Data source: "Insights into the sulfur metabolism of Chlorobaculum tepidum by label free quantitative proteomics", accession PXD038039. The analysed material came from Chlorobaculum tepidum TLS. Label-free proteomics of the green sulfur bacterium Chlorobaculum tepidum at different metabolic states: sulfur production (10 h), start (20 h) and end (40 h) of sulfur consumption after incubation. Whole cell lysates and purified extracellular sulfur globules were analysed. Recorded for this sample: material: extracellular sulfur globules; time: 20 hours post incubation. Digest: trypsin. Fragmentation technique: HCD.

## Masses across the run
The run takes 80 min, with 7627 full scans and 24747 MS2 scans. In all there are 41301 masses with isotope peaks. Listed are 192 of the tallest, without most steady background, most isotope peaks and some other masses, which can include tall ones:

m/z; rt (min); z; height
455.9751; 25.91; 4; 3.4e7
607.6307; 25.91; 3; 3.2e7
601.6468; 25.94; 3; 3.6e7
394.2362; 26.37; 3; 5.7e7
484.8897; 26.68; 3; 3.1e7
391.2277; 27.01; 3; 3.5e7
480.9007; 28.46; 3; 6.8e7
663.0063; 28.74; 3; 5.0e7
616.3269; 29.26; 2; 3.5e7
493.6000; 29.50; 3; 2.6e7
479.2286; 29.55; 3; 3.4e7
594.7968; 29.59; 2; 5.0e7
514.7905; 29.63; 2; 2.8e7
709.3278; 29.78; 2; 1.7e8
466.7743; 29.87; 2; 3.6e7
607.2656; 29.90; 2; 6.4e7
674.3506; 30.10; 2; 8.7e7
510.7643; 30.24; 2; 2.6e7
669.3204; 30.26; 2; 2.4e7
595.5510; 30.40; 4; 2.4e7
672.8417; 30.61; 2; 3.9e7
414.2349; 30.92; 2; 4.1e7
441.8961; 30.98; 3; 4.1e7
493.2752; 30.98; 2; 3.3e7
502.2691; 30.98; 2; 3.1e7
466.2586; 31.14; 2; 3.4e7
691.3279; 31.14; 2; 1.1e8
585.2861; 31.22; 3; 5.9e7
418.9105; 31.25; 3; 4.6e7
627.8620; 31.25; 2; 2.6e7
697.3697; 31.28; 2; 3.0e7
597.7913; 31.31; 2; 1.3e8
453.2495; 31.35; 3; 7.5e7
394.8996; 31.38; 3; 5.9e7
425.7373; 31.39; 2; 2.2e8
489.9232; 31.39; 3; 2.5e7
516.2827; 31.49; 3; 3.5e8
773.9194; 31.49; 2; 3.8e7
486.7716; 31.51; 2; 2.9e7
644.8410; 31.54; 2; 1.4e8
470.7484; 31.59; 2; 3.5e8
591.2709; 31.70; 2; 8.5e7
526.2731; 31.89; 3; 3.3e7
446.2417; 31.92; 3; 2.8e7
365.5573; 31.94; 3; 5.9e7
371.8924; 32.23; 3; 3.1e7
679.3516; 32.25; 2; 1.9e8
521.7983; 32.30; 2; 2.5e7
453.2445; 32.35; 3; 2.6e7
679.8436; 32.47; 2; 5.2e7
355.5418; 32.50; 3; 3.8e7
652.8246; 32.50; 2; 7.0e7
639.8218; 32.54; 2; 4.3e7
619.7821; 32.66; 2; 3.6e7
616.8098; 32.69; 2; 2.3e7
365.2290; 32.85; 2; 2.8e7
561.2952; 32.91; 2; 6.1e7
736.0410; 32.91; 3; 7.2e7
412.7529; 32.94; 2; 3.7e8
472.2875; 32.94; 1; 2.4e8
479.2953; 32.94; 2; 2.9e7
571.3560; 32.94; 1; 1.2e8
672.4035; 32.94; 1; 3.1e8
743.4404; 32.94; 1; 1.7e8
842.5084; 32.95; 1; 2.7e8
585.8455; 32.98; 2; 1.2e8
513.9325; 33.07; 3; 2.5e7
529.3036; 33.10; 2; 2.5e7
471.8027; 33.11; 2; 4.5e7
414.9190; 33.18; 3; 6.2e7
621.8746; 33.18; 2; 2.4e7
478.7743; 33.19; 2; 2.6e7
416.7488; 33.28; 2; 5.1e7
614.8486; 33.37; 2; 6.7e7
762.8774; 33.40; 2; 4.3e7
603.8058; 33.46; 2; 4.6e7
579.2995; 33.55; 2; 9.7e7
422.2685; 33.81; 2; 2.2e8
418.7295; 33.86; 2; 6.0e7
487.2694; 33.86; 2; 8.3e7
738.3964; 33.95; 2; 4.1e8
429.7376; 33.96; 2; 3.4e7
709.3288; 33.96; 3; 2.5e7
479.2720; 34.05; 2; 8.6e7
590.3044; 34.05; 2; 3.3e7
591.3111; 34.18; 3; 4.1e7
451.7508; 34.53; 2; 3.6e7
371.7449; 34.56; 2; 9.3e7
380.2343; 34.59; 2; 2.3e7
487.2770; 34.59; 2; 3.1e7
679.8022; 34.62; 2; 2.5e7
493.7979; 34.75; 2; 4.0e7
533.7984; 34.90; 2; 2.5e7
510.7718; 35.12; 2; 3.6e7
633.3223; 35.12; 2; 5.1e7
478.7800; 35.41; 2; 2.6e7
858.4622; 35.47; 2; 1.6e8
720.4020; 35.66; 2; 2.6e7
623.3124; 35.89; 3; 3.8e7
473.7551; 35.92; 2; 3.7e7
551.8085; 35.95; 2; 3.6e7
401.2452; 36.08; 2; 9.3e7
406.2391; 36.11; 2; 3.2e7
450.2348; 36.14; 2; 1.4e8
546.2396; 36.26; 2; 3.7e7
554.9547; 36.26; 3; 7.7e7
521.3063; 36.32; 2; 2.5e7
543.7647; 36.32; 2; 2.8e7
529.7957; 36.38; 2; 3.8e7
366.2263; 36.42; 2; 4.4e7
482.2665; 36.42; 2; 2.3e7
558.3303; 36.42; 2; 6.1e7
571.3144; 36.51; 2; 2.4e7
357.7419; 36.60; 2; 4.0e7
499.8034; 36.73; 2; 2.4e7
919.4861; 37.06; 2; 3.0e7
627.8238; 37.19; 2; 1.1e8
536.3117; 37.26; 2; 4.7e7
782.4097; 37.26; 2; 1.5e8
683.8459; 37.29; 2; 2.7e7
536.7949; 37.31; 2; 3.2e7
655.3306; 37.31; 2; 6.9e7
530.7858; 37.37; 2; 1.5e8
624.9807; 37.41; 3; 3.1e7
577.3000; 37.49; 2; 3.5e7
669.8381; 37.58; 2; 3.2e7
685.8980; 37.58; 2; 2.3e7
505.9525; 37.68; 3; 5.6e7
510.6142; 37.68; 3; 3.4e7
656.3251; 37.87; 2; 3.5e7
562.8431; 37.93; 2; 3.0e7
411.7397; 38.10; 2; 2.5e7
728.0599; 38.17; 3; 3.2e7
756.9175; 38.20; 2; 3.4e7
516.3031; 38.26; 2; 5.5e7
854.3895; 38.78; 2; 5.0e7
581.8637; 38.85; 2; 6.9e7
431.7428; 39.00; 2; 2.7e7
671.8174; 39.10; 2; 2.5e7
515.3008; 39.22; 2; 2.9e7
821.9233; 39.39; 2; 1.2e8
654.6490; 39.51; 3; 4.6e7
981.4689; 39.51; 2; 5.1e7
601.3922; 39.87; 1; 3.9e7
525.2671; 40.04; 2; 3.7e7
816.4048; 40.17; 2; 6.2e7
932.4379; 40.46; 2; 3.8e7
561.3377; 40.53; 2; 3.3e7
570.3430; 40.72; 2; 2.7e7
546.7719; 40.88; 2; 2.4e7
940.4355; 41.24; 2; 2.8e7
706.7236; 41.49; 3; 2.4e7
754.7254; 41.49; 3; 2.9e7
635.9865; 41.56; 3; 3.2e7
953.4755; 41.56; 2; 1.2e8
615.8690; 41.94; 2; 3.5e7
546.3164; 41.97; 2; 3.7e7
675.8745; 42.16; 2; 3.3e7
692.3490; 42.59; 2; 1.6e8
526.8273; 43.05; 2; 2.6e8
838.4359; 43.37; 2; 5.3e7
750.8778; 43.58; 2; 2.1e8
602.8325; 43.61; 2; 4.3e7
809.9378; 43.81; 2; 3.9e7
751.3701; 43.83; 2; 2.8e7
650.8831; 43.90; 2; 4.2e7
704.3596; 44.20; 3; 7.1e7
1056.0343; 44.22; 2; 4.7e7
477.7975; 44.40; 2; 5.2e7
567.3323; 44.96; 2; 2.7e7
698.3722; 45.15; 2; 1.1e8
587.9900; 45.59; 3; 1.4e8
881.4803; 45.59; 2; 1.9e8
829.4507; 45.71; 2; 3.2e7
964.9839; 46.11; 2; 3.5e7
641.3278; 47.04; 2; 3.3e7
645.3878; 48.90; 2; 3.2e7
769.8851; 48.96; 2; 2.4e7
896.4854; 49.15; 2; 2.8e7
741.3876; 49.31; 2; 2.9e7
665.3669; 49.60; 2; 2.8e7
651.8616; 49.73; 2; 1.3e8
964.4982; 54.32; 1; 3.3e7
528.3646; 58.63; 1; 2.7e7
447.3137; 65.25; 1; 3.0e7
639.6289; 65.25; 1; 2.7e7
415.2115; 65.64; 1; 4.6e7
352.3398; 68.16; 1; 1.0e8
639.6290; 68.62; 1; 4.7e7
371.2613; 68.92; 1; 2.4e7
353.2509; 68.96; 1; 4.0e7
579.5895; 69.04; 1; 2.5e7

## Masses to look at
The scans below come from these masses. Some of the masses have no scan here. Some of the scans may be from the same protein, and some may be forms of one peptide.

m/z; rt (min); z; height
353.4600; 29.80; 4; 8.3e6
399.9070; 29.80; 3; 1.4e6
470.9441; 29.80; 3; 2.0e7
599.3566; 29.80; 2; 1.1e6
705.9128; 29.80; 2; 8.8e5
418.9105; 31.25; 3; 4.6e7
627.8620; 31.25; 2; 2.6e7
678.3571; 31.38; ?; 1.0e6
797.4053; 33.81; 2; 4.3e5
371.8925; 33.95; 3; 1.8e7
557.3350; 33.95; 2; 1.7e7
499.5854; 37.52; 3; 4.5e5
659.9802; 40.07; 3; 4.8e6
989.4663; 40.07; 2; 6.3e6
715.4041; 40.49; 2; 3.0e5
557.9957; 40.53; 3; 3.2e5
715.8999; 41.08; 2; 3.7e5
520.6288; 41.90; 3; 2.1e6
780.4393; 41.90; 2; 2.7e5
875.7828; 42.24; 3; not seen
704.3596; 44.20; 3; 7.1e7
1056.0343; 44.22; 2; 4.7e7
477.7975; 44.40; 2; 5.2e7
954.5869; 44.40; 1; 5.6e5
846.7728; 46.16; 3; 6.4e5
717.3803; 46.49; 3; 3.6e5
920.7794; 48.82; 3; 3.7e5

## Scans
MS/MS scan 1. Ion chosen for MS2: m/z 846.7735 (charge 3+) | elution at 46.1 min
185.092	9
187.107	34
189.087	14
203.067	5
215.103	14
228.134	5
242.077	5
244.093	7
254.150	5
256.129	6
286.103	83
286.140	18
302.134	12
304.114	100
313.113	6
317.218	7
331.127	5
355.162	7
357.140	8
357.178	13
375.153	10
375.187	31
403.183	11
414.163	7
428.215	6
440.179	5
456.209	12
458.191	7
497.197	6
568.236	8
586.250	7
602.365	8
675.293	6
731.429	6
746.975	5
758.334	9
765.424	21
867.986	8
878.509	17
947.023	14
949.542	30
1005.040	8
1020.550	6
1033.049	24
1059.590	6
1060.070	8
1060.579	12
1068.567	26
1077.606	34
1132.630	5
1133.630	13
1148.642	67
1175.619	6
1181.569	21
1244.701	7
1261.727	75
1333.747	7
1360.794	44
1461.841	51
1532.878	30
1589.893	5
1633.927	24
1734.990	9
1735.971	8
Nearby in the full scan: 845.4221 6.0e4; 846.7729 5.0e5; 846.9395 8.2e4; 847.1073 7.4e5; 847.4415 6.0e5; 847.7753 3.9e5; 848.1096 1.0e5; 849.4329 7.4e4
Peptide: TSDVAGDGTTTATVLAQAIYREGLK, probability 99%
Source protein: Chaperonin GroEL (groEL, Q8KF02)
Fragment assignments:
304.114 b3
286.103 b3-H2O
1261.727 y11
1148.642 y10
1461.841 y13
1360.794 y12
187.107 int DV-CO
1077.606 y9
375.187 a4
1532.878 y14
949.542 y8
1068.567 y21²⁺
1033.049 y20²⁺
1633.927 y15
765.424 y6
286.140 int DVA
878.509 y7
215.103 int DV
947.023 y18²⁺
189.087 b2
456.209 b5-H2O
302.134 int SDV
1060.579 y9-NH3
403.183 b4
375.153 int DGTT
602.365 y5
867.986 y16²⁺
1244.701 y11-NH3
244.093 int AGD
317.218 y3
1059.590 y9-H2O
731.429 y13²⁺
1175.619 y23²⁺
203.067 int SD
228.134 int VAG
331.127 int GDGT

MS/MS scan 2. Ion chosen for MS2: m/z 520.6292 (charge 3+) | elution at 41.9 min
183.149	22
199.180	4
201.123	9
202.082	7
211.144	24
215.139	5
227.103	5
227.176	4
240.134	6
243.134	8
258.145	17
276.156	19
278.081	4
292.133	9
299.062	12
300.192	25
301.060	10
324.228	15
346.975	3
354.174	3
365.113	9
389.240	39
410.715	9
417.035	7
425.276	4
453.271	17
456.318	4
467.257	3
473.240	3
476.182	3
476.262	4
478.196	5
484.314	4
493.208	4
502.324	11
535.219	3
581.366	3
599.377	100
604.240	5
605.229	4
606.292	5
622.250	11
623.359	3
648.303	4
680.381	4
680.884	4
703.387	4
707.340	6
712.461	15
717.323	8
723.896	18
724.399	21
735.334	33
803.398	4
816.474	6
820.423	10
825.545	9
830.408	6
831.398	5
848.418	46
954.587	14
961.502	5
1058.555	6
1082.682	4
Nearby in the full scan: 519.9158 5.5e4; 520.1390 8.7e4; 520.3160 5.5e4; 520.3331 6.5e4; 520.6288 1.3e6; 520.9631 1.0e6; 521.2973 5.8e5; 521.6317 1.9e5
Peptide: ISNM[+31.9898]KELLPILEK, probability 90%
Source protein: Chaperonin GroEL (groEL, Q8KF02)
Fragment assignments:
599.377 y5
848.418 b7
389.240 y3
735.334 b6
300.192 y5²⁺
211.144 int LP
183.149 int LP-CO
724.399 y12²⁺ iso1
276.156 y2
723.896 y12²⁺
258.145 y2-H2O
453.271 int ELLP
712.461 y6
324.228 int LLP
954.587 y8
502.324 y4
820.423 a7
365.113 int SNM[+31.9898]
825.545 y7
292.133 int M[+31.9898]K
201.123 b2
243.134 int EL
717.323 b6-H2O
202.082 int SN
1058.555 b9
707.340 a6
830.408 b7-H2O
215.139 int EL-CO
961.502 b8
831.398 b7-NH3
606.292 b5
478.196 b4
680.884 y11²⁺ iso1
278.081 int NM[+31.9898]
227.176 int LL
680.381 y11²⁺
199.180 int LL-CO
493.208 int SNM[+31.9898]K
484.314 y4-H2O
1082.682 y9
623.359 y10²⁺
535.219 int NM[+31.9898]KE
581.366 y5-H2O

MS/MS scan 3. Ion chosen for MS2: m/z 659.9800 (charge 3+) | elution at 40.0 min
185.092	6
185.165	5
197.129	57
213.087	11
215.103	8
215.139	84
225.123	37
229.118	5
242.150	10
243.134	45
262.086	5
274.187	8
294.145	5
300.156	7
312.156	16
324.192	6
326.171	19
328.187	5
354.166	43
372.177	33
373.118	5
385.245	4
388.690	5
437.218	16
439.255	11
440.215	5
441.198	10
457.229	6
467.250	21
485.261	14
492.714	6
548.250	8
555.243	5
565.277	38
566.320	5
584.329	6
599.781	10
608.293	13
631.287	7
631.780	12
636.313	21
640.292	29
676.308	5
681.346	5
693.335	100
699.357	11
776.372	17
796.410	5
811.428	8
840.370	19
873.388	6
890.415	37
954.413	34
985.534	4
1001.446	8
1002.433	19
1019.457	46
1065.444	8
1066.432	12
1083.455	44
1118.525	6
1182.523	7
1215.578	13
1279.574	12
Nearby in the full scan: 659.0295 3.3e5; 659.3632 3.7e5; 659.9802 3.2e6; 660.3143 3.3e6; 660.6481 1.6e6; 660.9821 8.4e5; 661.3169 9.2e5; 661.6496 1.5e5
Peptide: EIELVDPVENM[+15.9949]GAQM[+31.9898]VR, probability 90%
Source protein: Chaperonin GroEL (groEL, Q8KF02)
Fragment assignments:
693.335 y6
215.139 a2
197.129 int PV
1019.457 y9-CH4SO
243.134 b2
1083.455 y9
354.166 b3-H2O
565.277 y4
225.123 b2-H2O
890.415 y8-CH4SO
954.413 y8
372.177 b3
640.292 y11²⁺
467.250 b4-H2O
636.313 y5
326.171 int PVE
840.370 y7
776.372 y7-CH4SO
312.156 int VDP
437.218 y3
485.261 b4
1215.578 y11-CH4SO
608.293 y11-CH4SO²⁺
1279.574 y11
1066.432 y9-NH3
631.780 y11-NH3²⁺
699.357 b6
213.087 int DP
441.198 int DPVE
1065.444 y9-H2O
215.103 int VD
274.187 y2
548.250 y4-NH3
1182.523 y10
631.287 y11-H2O²⁺
457.229 int ELVD
584.329 b5
185.092 int DP-CO
1118.525 y10-CH4SO
566.320 b5-H2O
229.118 int VE
681.346 b6-H2O
328.187 int LVD
262.086 int NM[+15.9949]
796.410 b7
440.215 int PVEN
676.308 y6-NH3

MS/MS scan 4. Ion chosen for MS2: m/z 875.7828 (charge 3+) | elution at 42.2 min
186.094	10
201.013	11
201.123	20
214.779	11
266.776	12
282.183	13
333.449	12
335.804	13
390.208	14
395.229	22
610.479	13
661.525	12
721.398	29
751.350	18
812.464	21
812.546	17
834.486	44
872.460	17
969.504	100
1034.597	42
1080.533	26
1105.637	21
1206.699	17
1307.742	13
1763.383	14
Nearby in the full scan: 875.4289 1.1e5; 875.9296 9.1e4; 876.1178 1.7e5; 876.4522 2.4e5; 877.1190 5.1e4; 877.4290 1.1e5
Peptide: EVASKTSDVAGDGTTTATVLAQAIYR, probability 60%
Source protein: Chaperonin GroEL (groEL, Q8KF02), if the peptide is right
Fragment assignments:
834.486 y7
1034.597 y9
721.398 y6
1105.637 y10
201.123 a2
1206.699 y11
1307.742 y12

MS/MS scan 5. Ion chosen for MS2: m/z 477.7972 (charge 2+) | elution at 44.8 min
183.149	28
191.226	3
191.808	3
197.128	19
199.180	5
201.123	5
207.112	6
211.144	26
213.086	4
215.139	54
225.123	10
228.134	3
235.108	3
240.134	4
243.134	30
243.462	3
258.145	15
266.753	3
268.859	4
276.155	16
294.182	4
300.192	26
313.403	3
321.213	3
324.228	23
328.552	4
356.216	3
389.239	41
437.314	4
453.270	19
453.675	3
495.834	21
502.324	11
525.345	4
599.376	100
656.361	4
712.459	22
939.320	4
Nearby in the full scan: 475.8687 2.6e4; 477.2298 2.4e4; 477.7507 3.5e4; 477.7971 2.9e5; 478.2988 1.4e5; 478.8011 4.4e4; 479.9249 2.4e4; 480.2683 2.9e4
Compared with scan 2, the neutral mass is about 605.29 Da lighter. Recurring here: scan 2's y2, y3, y4, y5, y5²⁺ and y6. Shifted by that mass: that scan's b7 to 243.134 (b2 here), b8 to 356.216 (b3 here), b9 to 453.270 (b4 here).
Peptide: ELLPILEK, probability 99%
Source protein: Chaperonin GroEL (groEL, Q8KF02)
Fragment assignments:
599.376 y5
215.139 a2
389.239 y3
243.134 b2
183.149 int LP-CO
211.144 int LP
300.192 y5²⁺
324.228 int LLP
712.459 y6
453.270 b4
276.155 y2
258.145 y2-H2O
502.324 y4
225.123 b2-H2O
437.314 int LLPI
356.216 b3

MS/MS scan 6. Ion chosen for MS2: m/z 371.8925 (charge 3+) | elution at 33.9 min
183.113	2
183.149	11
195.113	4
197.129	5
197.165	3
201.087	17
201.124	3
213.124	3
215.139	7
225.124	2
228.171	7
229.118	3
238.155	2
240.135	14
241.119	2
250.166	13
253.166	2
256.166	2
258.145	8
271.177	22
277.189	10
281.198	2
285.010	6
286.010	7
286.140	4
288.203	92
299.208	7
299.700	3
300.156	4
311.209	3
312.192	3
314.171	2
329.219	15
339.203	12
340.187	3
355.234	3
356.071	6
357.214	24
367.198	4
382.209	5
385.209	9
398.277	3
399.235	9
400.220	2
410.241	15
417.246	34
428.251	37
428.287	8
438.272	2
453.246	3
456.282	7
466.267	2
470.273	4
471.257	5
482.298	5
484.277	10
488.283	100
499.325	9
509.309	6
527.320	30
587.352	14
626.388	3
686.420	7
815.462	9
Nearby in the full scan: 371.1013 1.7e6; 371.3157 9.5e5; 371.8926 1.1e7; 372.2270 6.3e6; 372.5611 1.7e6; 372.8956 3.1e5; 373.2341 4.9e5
Peptide: AVKEVVAELR, probability 99%
Source protein: Chaperonin GroEL (groEL, Q8KF02)
Fragment assignments:
488.283 y4
288.203 y2
428.251 b4
417.246 y3
527.320 b5
357.214 int VKE
271.177 y2-NH3
201.087 int AE
410.241 b4-H2O
240.135 int KE-H2O
587.352 y5
339.203 int VKE-H2O
499.325 a5
815.462 y7
399.235 y3-H2O
258.145 int KE
299.208 b3
686.420 y6
228.171 int VK
456.282 int VKEV
509.309 b5-H2O
471.257 y4-NH3
300.156 int VAE
470.273 y4-H2O
229.118 int EV
626.388 b6
201.124 int EV-CO
281.198 b3-H2O
400.220 y3-NH3
314.171 int AEL

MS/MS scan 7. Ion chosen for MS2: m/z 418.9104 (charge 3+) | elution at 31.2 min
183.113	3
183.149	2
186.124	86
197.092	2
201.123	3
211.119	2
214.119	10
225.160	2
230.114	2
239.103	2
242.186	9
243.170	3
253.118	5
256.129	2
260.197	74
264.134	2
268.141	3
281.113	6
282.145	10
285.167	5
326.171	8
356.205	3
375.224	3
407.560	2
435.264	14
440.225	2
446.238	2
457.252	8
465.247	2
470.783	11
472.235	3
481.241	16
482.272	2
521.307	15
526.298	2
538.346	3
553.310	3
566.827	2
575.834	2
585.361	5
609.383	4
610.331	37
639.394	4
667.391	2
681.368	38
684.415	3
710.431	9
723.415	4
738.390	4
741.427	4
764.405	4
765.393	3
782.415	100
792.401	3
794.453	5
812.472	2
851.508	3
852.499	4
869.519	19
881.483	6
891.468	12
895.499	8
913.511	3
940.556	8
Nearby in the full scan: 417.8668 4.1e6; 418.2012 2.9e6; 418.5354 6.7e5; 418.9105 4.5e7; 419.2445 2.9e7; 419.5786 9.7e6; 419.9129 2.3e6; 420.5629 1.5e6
Peptide: NVTAGARPIDLK, probability 99%
Source protein: Chaperonin GroEL (groEL, Q8KF02)
Fragment assignments:
186.124 a2
260.197 y2
869.519 y8
521.307 y10²⁺
435.264 y8²⁺
470.783 y9²⁺
214.119 b2
242.186 y2-H2O
326.171 int PID
940.556 y9
285.167 int GAR
585.361 y5
852.499 y8-NH3
375.224 y3
356.205 int AGAR
851.508 y8-H2O
201.123 int VT
183.113 int VT-H2O
243.170 y2-NH3
230.114 int TAG
197.092 b2-NH3
482.272 int RPID

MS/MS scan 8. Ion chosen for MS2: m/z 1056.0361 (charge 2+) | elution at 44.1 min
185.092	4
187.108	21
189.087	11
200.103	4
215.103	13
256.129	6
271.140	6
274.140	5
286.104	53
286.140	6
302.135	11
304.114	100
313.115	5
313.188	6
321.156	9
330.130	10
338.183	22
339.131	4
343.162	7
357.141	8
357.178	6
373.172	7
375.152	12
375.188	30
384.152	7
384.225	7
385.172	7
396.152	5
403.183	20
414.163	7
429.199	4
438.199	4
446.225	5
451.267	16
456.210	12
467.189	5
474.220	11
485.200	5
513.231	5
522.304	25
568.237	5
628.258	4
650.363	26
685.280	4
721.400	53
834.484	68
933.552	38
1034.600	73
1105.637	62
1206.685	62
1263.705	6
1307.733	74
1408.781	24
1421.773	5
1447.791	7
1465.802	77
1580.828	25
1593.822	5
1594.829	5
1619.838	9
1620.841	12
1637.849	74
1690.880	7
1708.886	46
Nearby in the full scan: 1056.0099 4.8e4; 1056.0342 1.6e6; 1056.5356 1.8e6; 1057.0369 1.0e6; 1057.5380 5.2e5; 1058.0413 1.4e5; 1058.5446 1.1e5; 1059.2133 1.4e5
Relative to scan 1, the neutral mass is about 427.24 Da lighter. The peaks in common include that scan's b2, b3 and b4. Moved by the same mass: scan 1's y6 to 338.183 (y2 here), y7 to 451.267 (y3 here), y8 to 522.304 (y4 here), y9 to 650.363 (y5 here), y10 to 721.400 (y6 here).
Peptide: TSDVAGDGTTTATVLAQAIYR, probability 99%
Source protein: Chaperonin GroEL (groEL, Q8KF02)
Fragment assignments:
304.114 b3
1465.802 y14
1637.849 y16
1307.733 y12
1034.600 y9
834.484 y7
1206.685 y11
1105.637 y10
286.104 b3-H2O
721.400 y6
1708.886 y17
933.552 y8
375.188 a4
650.363 y5
1580.828 y15
522.304 y4
1408.781 y13
338.183 y2
187.108 int DV-CO
403.183 b4
451.267 y3
215.103 int DV
456.210 b5-H2O
375.152 int DGTT
1620.841 y16-H2O iso1
302.135 int SDV
189.087 b2
474.220 b5
1619.838 y16-H2O
321.156 y2-NH3
1690.880 y17-H2O
385.172 b4-H2O
373.172 int SDVA
1447.791 y14-H2O
343.162 int DVAG
384.225 int LAQA
286.140 int DVA
313.188 int LAQ
271.140 int AQA
256.129 int TTA-H2O
446.225 a5
513.231 b6-H2O
274.140 int TTA
628.258 b7-H2O
685.280 b8-H2O
200.103 int AQ

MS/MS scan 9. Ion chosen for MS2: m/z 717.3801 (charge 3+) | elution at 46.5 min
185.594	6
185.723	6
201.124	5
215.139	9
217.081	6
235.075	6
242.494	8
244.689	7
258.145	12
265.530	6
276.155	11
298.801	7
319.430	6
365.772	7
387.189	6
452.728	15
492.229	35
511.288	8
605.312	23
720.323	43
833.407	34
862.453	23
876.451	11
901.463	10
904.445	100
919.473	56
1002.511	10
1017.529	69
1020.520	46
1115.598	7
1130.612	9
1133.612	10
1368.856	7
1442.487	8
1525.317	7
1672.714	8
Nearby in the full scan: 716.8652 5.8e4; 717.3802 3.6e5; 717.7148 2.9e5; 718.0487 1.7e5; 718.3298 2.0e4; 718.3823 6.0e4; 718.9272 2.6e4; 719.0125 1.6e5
Peptide: KAM[+31.9898]LEDIAILTGGTVISEEK, probability 85%
Source protein: Chaperonin GroEL (groEL, Q8KF02)
Fragment assignments:
904.445 b8
1017.529 b9
919.473 y9
1020.520 y10
720.323 b6
492.229 y4
833.407 b7
862.453 y8
605.312 y5
452.728 b8²⁺
258.145 y2-H2O
276.155 y2
876.451 a8
1133.612 y11
1002.511 b19²⁺
901.463 y9-H2O
1130.612 b10
215.139 int LT
1115.598 y11-H2O
387.189 y3-H2O
235.075 int AM[+31.9898]
217.081 int SE
201.124 int TV

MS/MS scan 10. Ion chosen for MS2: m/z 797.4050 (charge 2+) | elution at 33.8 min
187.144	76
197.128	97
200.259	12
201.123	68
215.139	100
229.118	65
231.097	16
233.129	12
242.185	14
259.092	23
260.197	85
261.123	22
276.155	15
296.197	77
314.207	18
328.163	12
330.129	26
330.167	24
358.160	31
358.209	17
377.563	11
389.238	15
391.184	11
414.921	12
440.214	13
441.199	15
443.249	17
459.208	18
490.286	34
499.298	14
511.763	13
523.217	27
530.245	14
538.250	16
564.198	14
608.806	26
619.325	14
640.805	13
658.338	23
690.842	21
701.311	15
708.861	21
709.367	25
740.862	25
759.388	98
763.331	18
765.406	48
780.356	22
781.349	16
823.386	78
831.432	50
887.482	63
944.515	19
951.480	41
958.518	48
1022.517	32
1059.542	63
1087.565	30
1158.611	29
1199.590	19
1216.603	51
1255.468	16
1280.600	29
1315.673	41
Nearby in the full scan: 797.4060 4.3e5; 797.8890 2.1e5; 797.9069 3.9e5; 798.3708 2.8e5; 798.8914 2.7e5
Peptide: ITVEEAKGM[+15.9949]ETELK, probability 99%
Source protein: Chaperonin GroEL (groEL, Q8KF02)
Fragment assignments:
215.139 b2
759.388 y7-CH4SO
197.128 b2-H2O
260.197 y2
823.386 y7
296.197 b3-H2O
187.144 a2
887.482 y8-CH4SO
1216.603 y11-CH4SO
765.406 prec-CH4SO²⁺
958.518 y9-CH4SO
951.480 y8
1315.673 y12-CH4SO
490.286 y4
1022.517 y9
358.160 int VEE
1087.565 y10-CH4SO
1280.600 y11
330.129 int EEA
608.806 y11-CH4SO²⁺
740.862 y13²⁺
709.367 y13-CH4SO²⁺ iso1
330.167 int TVE
708.861 y13-CH4SO²⁺
314.207 b3
459.208 int TVEE
443.249 b4
389.238 y3
619.325 y5
242.185 y2-H2O
511.763 y9²⁺
640.805 y11²⁺

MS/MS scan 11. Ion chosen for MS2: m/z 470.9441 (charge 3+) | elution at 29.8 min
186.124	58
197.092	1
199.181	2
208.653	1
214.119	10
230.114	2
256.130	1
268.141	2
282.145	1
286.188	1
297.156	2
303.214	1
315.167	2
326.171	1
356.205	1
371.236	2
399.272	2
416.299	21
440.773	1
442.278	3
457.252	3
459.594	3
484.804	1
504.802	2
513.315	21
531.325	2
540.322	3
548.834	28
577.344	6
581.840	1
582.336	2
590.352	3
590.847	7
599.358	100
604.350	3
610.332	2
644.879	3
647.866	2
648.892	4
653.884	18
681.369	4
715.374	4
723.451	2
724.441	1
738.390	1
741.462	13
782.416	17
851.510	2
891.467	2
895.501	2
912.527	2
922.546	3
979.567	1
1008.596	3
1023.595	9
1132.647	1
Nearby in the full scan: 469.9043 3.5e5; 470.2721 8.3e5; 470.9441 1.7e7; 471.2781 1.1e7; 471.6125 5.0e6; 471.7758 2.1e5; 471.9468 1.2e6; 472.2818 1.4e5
Compared with scan 7, the neutral mass is about 156.10 Da heavier. Recurring here: scan 7's b2. Moved by the same mass, divided by the ion's charge: that scan's y2 to 416.299 (y3 here), y3 to 531.325 (y4 here), y5 to 741.462 (y6 here), y8²⁺ to 513.315 (y9²⁺ here), y9²⁺ to 548.834 (y10²⁺ here).
Peptide: NVTAGARPIDLKR, probability 99%
Source protein: Chaperonin GroEL (groEL, Q8KF02)
Fragment assignments:
599.358 y11²⁺
186.124 a2
548.834 y10²⁺
416.299 y3
513.315 y9²⁺
741.462 y6
214.119 b2
590.847 y11-NH3²⁺
648.892 y12²⁺
590.352 y11-H2O²⁺
1008.596 y9-NH3
540.322 y10-NH3²⁺
504.802 y9-NH3²⁺
531.325 y4
315.167 b3
230.114 int TAG
297.156 b3-H2O
399.272 y3-NH3
371.236 y6²⁺
723.451 y6-H2O
197.092 b2-NH3
484.804 y8²⁺
303.214 y2
286.188 y2-NH3
440.773 y7-NH3²⁺
724.441 y6-NH3
356.205 int AGAR
326.171 int PID
208.653 y3²⁺

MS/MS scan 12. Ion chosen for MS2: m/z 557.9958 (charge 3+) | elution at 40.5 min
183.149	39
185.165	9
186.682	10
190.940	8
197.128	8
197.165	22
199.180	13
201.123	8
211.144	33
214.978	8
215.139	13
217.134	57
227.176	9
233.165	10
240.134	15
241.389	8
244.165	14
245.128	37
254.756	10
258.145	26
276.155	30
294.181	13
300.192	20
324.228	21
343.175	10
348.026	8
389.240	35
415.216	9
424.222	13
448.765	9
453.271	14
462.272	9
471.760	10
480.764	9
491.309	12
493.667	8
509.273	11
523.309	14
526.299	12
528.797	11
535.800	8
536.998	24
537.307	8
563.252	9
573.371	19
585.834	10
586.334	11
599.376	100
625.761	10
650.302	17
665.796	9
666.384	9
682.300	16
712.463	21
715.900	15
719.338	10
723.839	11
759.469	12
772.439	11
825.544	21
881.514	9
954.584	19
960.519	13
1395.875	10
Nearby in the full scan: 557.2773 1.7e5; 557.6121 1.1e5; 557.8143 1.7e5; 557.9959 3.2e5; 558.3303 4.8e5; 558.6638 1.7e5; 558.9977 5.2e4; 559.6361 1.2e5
Compared with scan 5, this peptide measures about 717.39 Da heavier. Shared peaks include scan 5's y2, y3, y5, y5²⁺ and y6. Moved by the same mass: scan 5's b2 to 960.519 (b8 here).
Peptide: KISNM[+15.9949]KELLPILEK, probability 99%
Source protein: Chaperonin GroEL (groEL, Q8KF02)
Fragment assignments:
599.376 y5
389.240 y3
276.155 y2
258.145 y2-H2O
712.463 y6
825.544 y7
324.228 int LLP
300.192 y5²⁺
954.584 y8
715.900 y12²⁺
453.271 int ELLP
424.222 b7²⁺
960.519 b8
526.299 b5-CH4SO
528.797 b9-NH3²⁺
586.334 b10²⁺ iso1
772.439 y13²⁺
585.834 b10²⁺
471.760 b8-H2O²⁺
480.764 b8²⁺
415.216 b7-H2O²⁺
537.307 b9²⁺

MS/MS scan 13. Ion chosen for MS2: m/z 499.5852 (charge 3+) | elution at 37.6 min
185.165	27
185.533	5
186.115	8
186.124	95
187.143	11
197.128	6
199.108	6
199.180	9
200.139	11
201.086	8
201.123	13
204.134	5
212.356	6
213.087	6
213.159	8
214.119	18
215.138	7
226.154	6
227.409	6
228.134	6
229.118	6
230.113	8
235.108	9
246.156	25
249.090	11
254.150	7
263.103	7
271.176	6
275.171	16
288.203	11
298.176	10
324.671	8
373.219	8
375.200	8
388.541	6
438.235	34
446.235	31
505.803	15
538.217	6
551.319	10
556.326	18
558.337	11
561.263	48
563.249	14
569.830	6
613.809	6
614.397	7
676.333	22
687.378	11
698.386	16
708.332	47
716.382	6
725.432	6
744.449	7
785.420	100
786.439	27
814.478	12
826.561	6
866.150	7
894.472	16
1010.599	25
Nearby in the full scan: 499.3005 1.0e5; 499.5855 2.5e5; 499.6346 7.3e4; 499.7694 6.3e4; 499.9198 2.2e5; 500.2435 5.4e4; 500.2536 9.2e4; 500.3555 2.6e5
Peptide: M[+15.9949]TAKDILFDAEAR, probability 99%
Source protein: Chaperonin GroEL (groEL, Q8KF02)
Fragment assignments:
561.263 y5
708.332 y6
446.235 y4
246.156 y2
676.333 b6
563.249 b5
249.090 b2
375.200 y3
Likely also present: LGTITPVAELKPTR, 3+, precursor 499.30. Ions: y3 373.219, y5 614.397, y7 814.478, y9 1010.599

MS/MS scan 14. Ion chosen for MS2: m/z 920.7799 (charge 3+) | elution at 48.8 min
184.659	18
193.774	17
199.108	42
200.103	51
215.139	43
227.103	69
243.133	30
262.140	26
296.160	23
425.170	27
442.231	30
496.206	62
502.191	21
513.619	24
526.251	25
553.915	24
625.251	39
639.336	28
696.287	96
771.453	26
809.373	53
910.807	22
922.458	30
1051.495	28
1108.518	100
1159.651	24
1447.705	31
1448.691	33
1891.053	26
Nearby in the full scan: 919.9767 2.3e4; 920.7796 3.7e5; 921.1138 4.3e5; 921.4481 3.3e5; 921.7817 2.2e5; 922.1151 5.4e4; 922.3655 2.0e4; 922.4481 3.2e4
Peptide: EIAQVGTISANNDPEIGELIAEAM[+31.9898]DK, probability 40%
Source protein: Chaperonin GroEL (groEL, Q8KF02), if the peptide is right
Fragment assignments:
1108.518 y10
696.287 y6
227.103 int PE
496.206 y4
809.373 y7
200.103 int AQ
215.139 a2
199.108 int PE-CO
625.251 y5
1447.705 y13
442.231 b4
243.133 b2
922.458 y8
1051.495 y9
639.336 int PEIGEL
425.170 y3
262.140 y2
526.251 y9²⁺
296.160 b3-H2O

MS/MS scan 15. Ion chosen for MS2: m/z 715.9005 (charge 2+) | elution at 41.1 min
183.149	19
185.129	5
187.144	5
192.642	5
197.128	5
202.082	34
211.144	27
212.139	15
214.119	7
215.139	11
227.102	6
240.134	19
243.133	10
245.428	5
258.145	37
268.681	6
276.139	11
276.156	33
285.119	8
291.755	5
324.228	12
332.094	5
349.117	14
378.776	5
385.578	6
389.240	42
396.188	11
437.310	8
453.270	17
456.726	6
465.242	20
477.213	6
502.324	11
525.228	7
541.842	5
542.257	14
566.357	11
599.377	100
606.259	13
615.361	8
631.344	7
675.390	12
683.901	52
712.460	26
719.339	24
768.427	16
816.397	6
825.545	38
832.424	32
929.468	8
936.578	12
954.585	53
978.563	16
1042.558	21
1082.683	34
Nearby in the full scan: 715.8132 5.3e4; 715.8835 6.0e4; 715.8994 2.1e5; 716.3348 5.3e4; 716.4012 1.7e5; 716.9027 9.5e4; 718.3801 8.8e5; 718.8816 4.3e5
Against scan 12, the neutral mass is about 241.18 Da lighter. The peaks in common include scan 12's y2, y3, y5, y6, y7 and y8. Shifted by that mass, divided by the ion's charge: scan 12's b8 to 719.339 (b6 here), b10²⁺ to 465.242 (b8²⁺ here).
Peptide: SNM[+15.9949]KELLPILEK, probability 99%
Source protein: Chaperonin GroEL (groEL, Q8KF02)
Fragment assignments:
599.377 y5
954.585 y8
683.901 prec-CH4SO²⁺
389.240 y3
825.545 y7
258.145 y2-H2O
1082.683 y9
202.082 b2
276.156 y2
832.424 b7
211.144 int LP
712.460 y6
719.339 b6
1042.558 b9
465.242 b8²⁺
183.149 int LP-CO
453.270 int ELLP
978.563 b9-CH4SO
768.427 b7-CH4SO
349.117 b3
542.257 b5-CH4SO
606.259 b5
324.228 int LLP
936.578 y8-H2O
215.139 int EL-CO
276.139 int M[+15.9949]K
502.324 y4
243.133 int EL
285.119 b3-CH4SO
615.361 y10²⁺
929.468 b8
437.310 int LLPI
477.213 b4
456.726 b8-NH3²⁺
541.842 y9²⁺
332.094 b3-NH3

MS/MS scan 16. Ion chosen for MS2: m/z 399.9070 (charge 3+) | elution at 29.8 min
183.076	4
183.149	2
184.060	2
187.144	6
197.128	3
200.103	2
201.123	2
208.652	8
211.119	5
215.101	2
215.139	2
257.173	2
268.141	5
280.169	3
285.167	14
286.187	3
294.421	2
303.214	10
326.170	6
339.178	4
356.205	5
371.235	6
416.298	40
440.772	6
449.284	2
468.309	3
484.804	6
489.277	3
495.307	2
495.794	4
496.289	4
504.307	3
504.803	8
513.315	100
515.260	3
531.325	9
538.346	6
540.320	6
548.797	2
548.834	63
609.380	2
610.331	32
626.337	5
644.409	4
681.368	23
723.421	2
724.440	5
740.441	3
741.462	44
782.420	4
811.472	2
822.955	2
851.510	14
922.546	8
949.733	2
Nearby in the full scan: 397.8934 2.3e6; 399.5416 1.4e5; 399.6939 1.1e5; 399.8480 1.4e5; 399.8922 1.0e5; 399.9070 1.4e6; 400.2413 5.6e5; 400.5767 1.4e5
Relative to scan 11, this peptide measures about 213.11 Da lighter. The two peak together, so the shorter may have broken off the longer in the ion source. Recurring here: scan 11's y3, y3²⁺, y4, y6, y6²⁺, y8²⁺, y9²⁺ and y10²⁺.
Peptide: TAGARPIDLKR, probability 99%
Source protein: Chaperonin GroEL (groEL, Q8KF02)
Fragment assignments:
513.315 y9²⁺
548.834 y10²⁺
741.462 y6
416.298 y3
285.167 int GAR
303.214 y2
531.325 y4
504.803 y9-NH3²⁺
208.652 y3²⁺
540.320 y10-NH3²⁺
484.804 y8²⁺
326.170 int PID
371.235 y6²⁺
440.772 y7-NH3²⁺
356.205 int AGAR
724.440 y6-NH3
782.420 b8
644.409 y5
286.187 y2-NH3
504.307 y9-H2O²⁺
449.284 y7²⁺
200.103 int AGA

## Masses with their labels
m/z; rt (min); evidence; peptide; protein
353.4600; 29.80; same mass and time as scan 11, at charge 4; NVTAGARPIDLKR; groEL
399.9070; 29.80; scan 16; TAGARPIDLKR; groEL
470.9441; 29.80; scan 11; NVTAGARPIDLKR; groEL
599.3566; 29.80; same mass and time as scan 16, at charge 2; TAGARPIDLKR; groEL
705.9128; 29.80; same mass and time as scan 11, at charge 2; NVTAGARPIDLKR; groEL
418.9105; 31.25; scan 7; NVTAGARPIDLK; groEL
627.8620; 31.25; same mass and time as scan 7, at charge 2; NVTAGARPIDLK; groEL
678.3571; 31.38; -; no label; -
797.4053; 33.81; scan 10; ITVEEAKGM[+15.9949]ETELK; groEL
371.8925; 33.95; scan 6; AVKEVVAELR; groEL
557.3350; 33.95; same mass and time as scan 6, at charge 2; AVKEVVAELR; groEL
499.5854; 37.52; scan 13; M[+15.9949]TAKDILFDAEAR; groEL
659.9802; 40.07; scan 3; EIELVDPVENM[+15.9949]GAQM[+31.9898]VR; groEL
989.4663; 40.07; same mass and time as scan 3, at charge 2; EIELVDPVENM[+15.9949]GAQM[+31.9898]VR; groEL
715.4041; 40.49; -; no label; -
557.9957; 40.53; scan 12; KISNM[+15.9949]KELLPILEK; groEL
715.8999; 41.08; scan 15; SNM[+15.9949]KELLPILEK; groEL
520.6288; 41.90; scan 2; ISNM[+31.9898]KELLPILEK; groEL
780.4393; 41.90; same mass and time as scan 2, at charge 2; ISNM[+31.9898]KELLPILEK; groEL
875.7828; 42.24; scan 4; EVASKTSDVAGDGTTTATVLAQAIYR (uncertain); groEL, if the peptide is right
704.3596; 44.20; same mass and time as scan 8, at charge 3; TSDVAGDGTTTATVLAQAIYR; groEL
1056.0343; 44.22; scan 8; TSDVAGDGTTTATVLAQAIYR; groEL
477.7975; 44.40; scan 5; ELLPILEK; groEL
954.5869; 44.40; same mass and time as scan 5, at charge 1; ELLPILEK; groEL
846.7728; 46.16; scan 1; TSDVAGDGTTTATVLAQAIYREGLK; groEL
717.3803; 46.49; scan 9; KAM[+31.9898]LEDIAILTGGTVISEEK; groEL
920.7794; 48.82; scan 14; EIAQVGTISANNDPEIGELIAEAM[+31.9898]DK (only a guess); groEL, if the peptide is right

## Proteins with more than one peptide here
- Scans 1, 2, 3, 5, 6, 7, 8, 9, 10, 11, 12, 13, 15 and 16: 14 peptides of Chaperonin GroEL (groEL, Q8KF02). These scans cover residues 1-13, 59-75, 81-118, 123-132, 175-188, 226-239 and 286-305 of its 545 residues. Scans 4 and 14 may belong here too.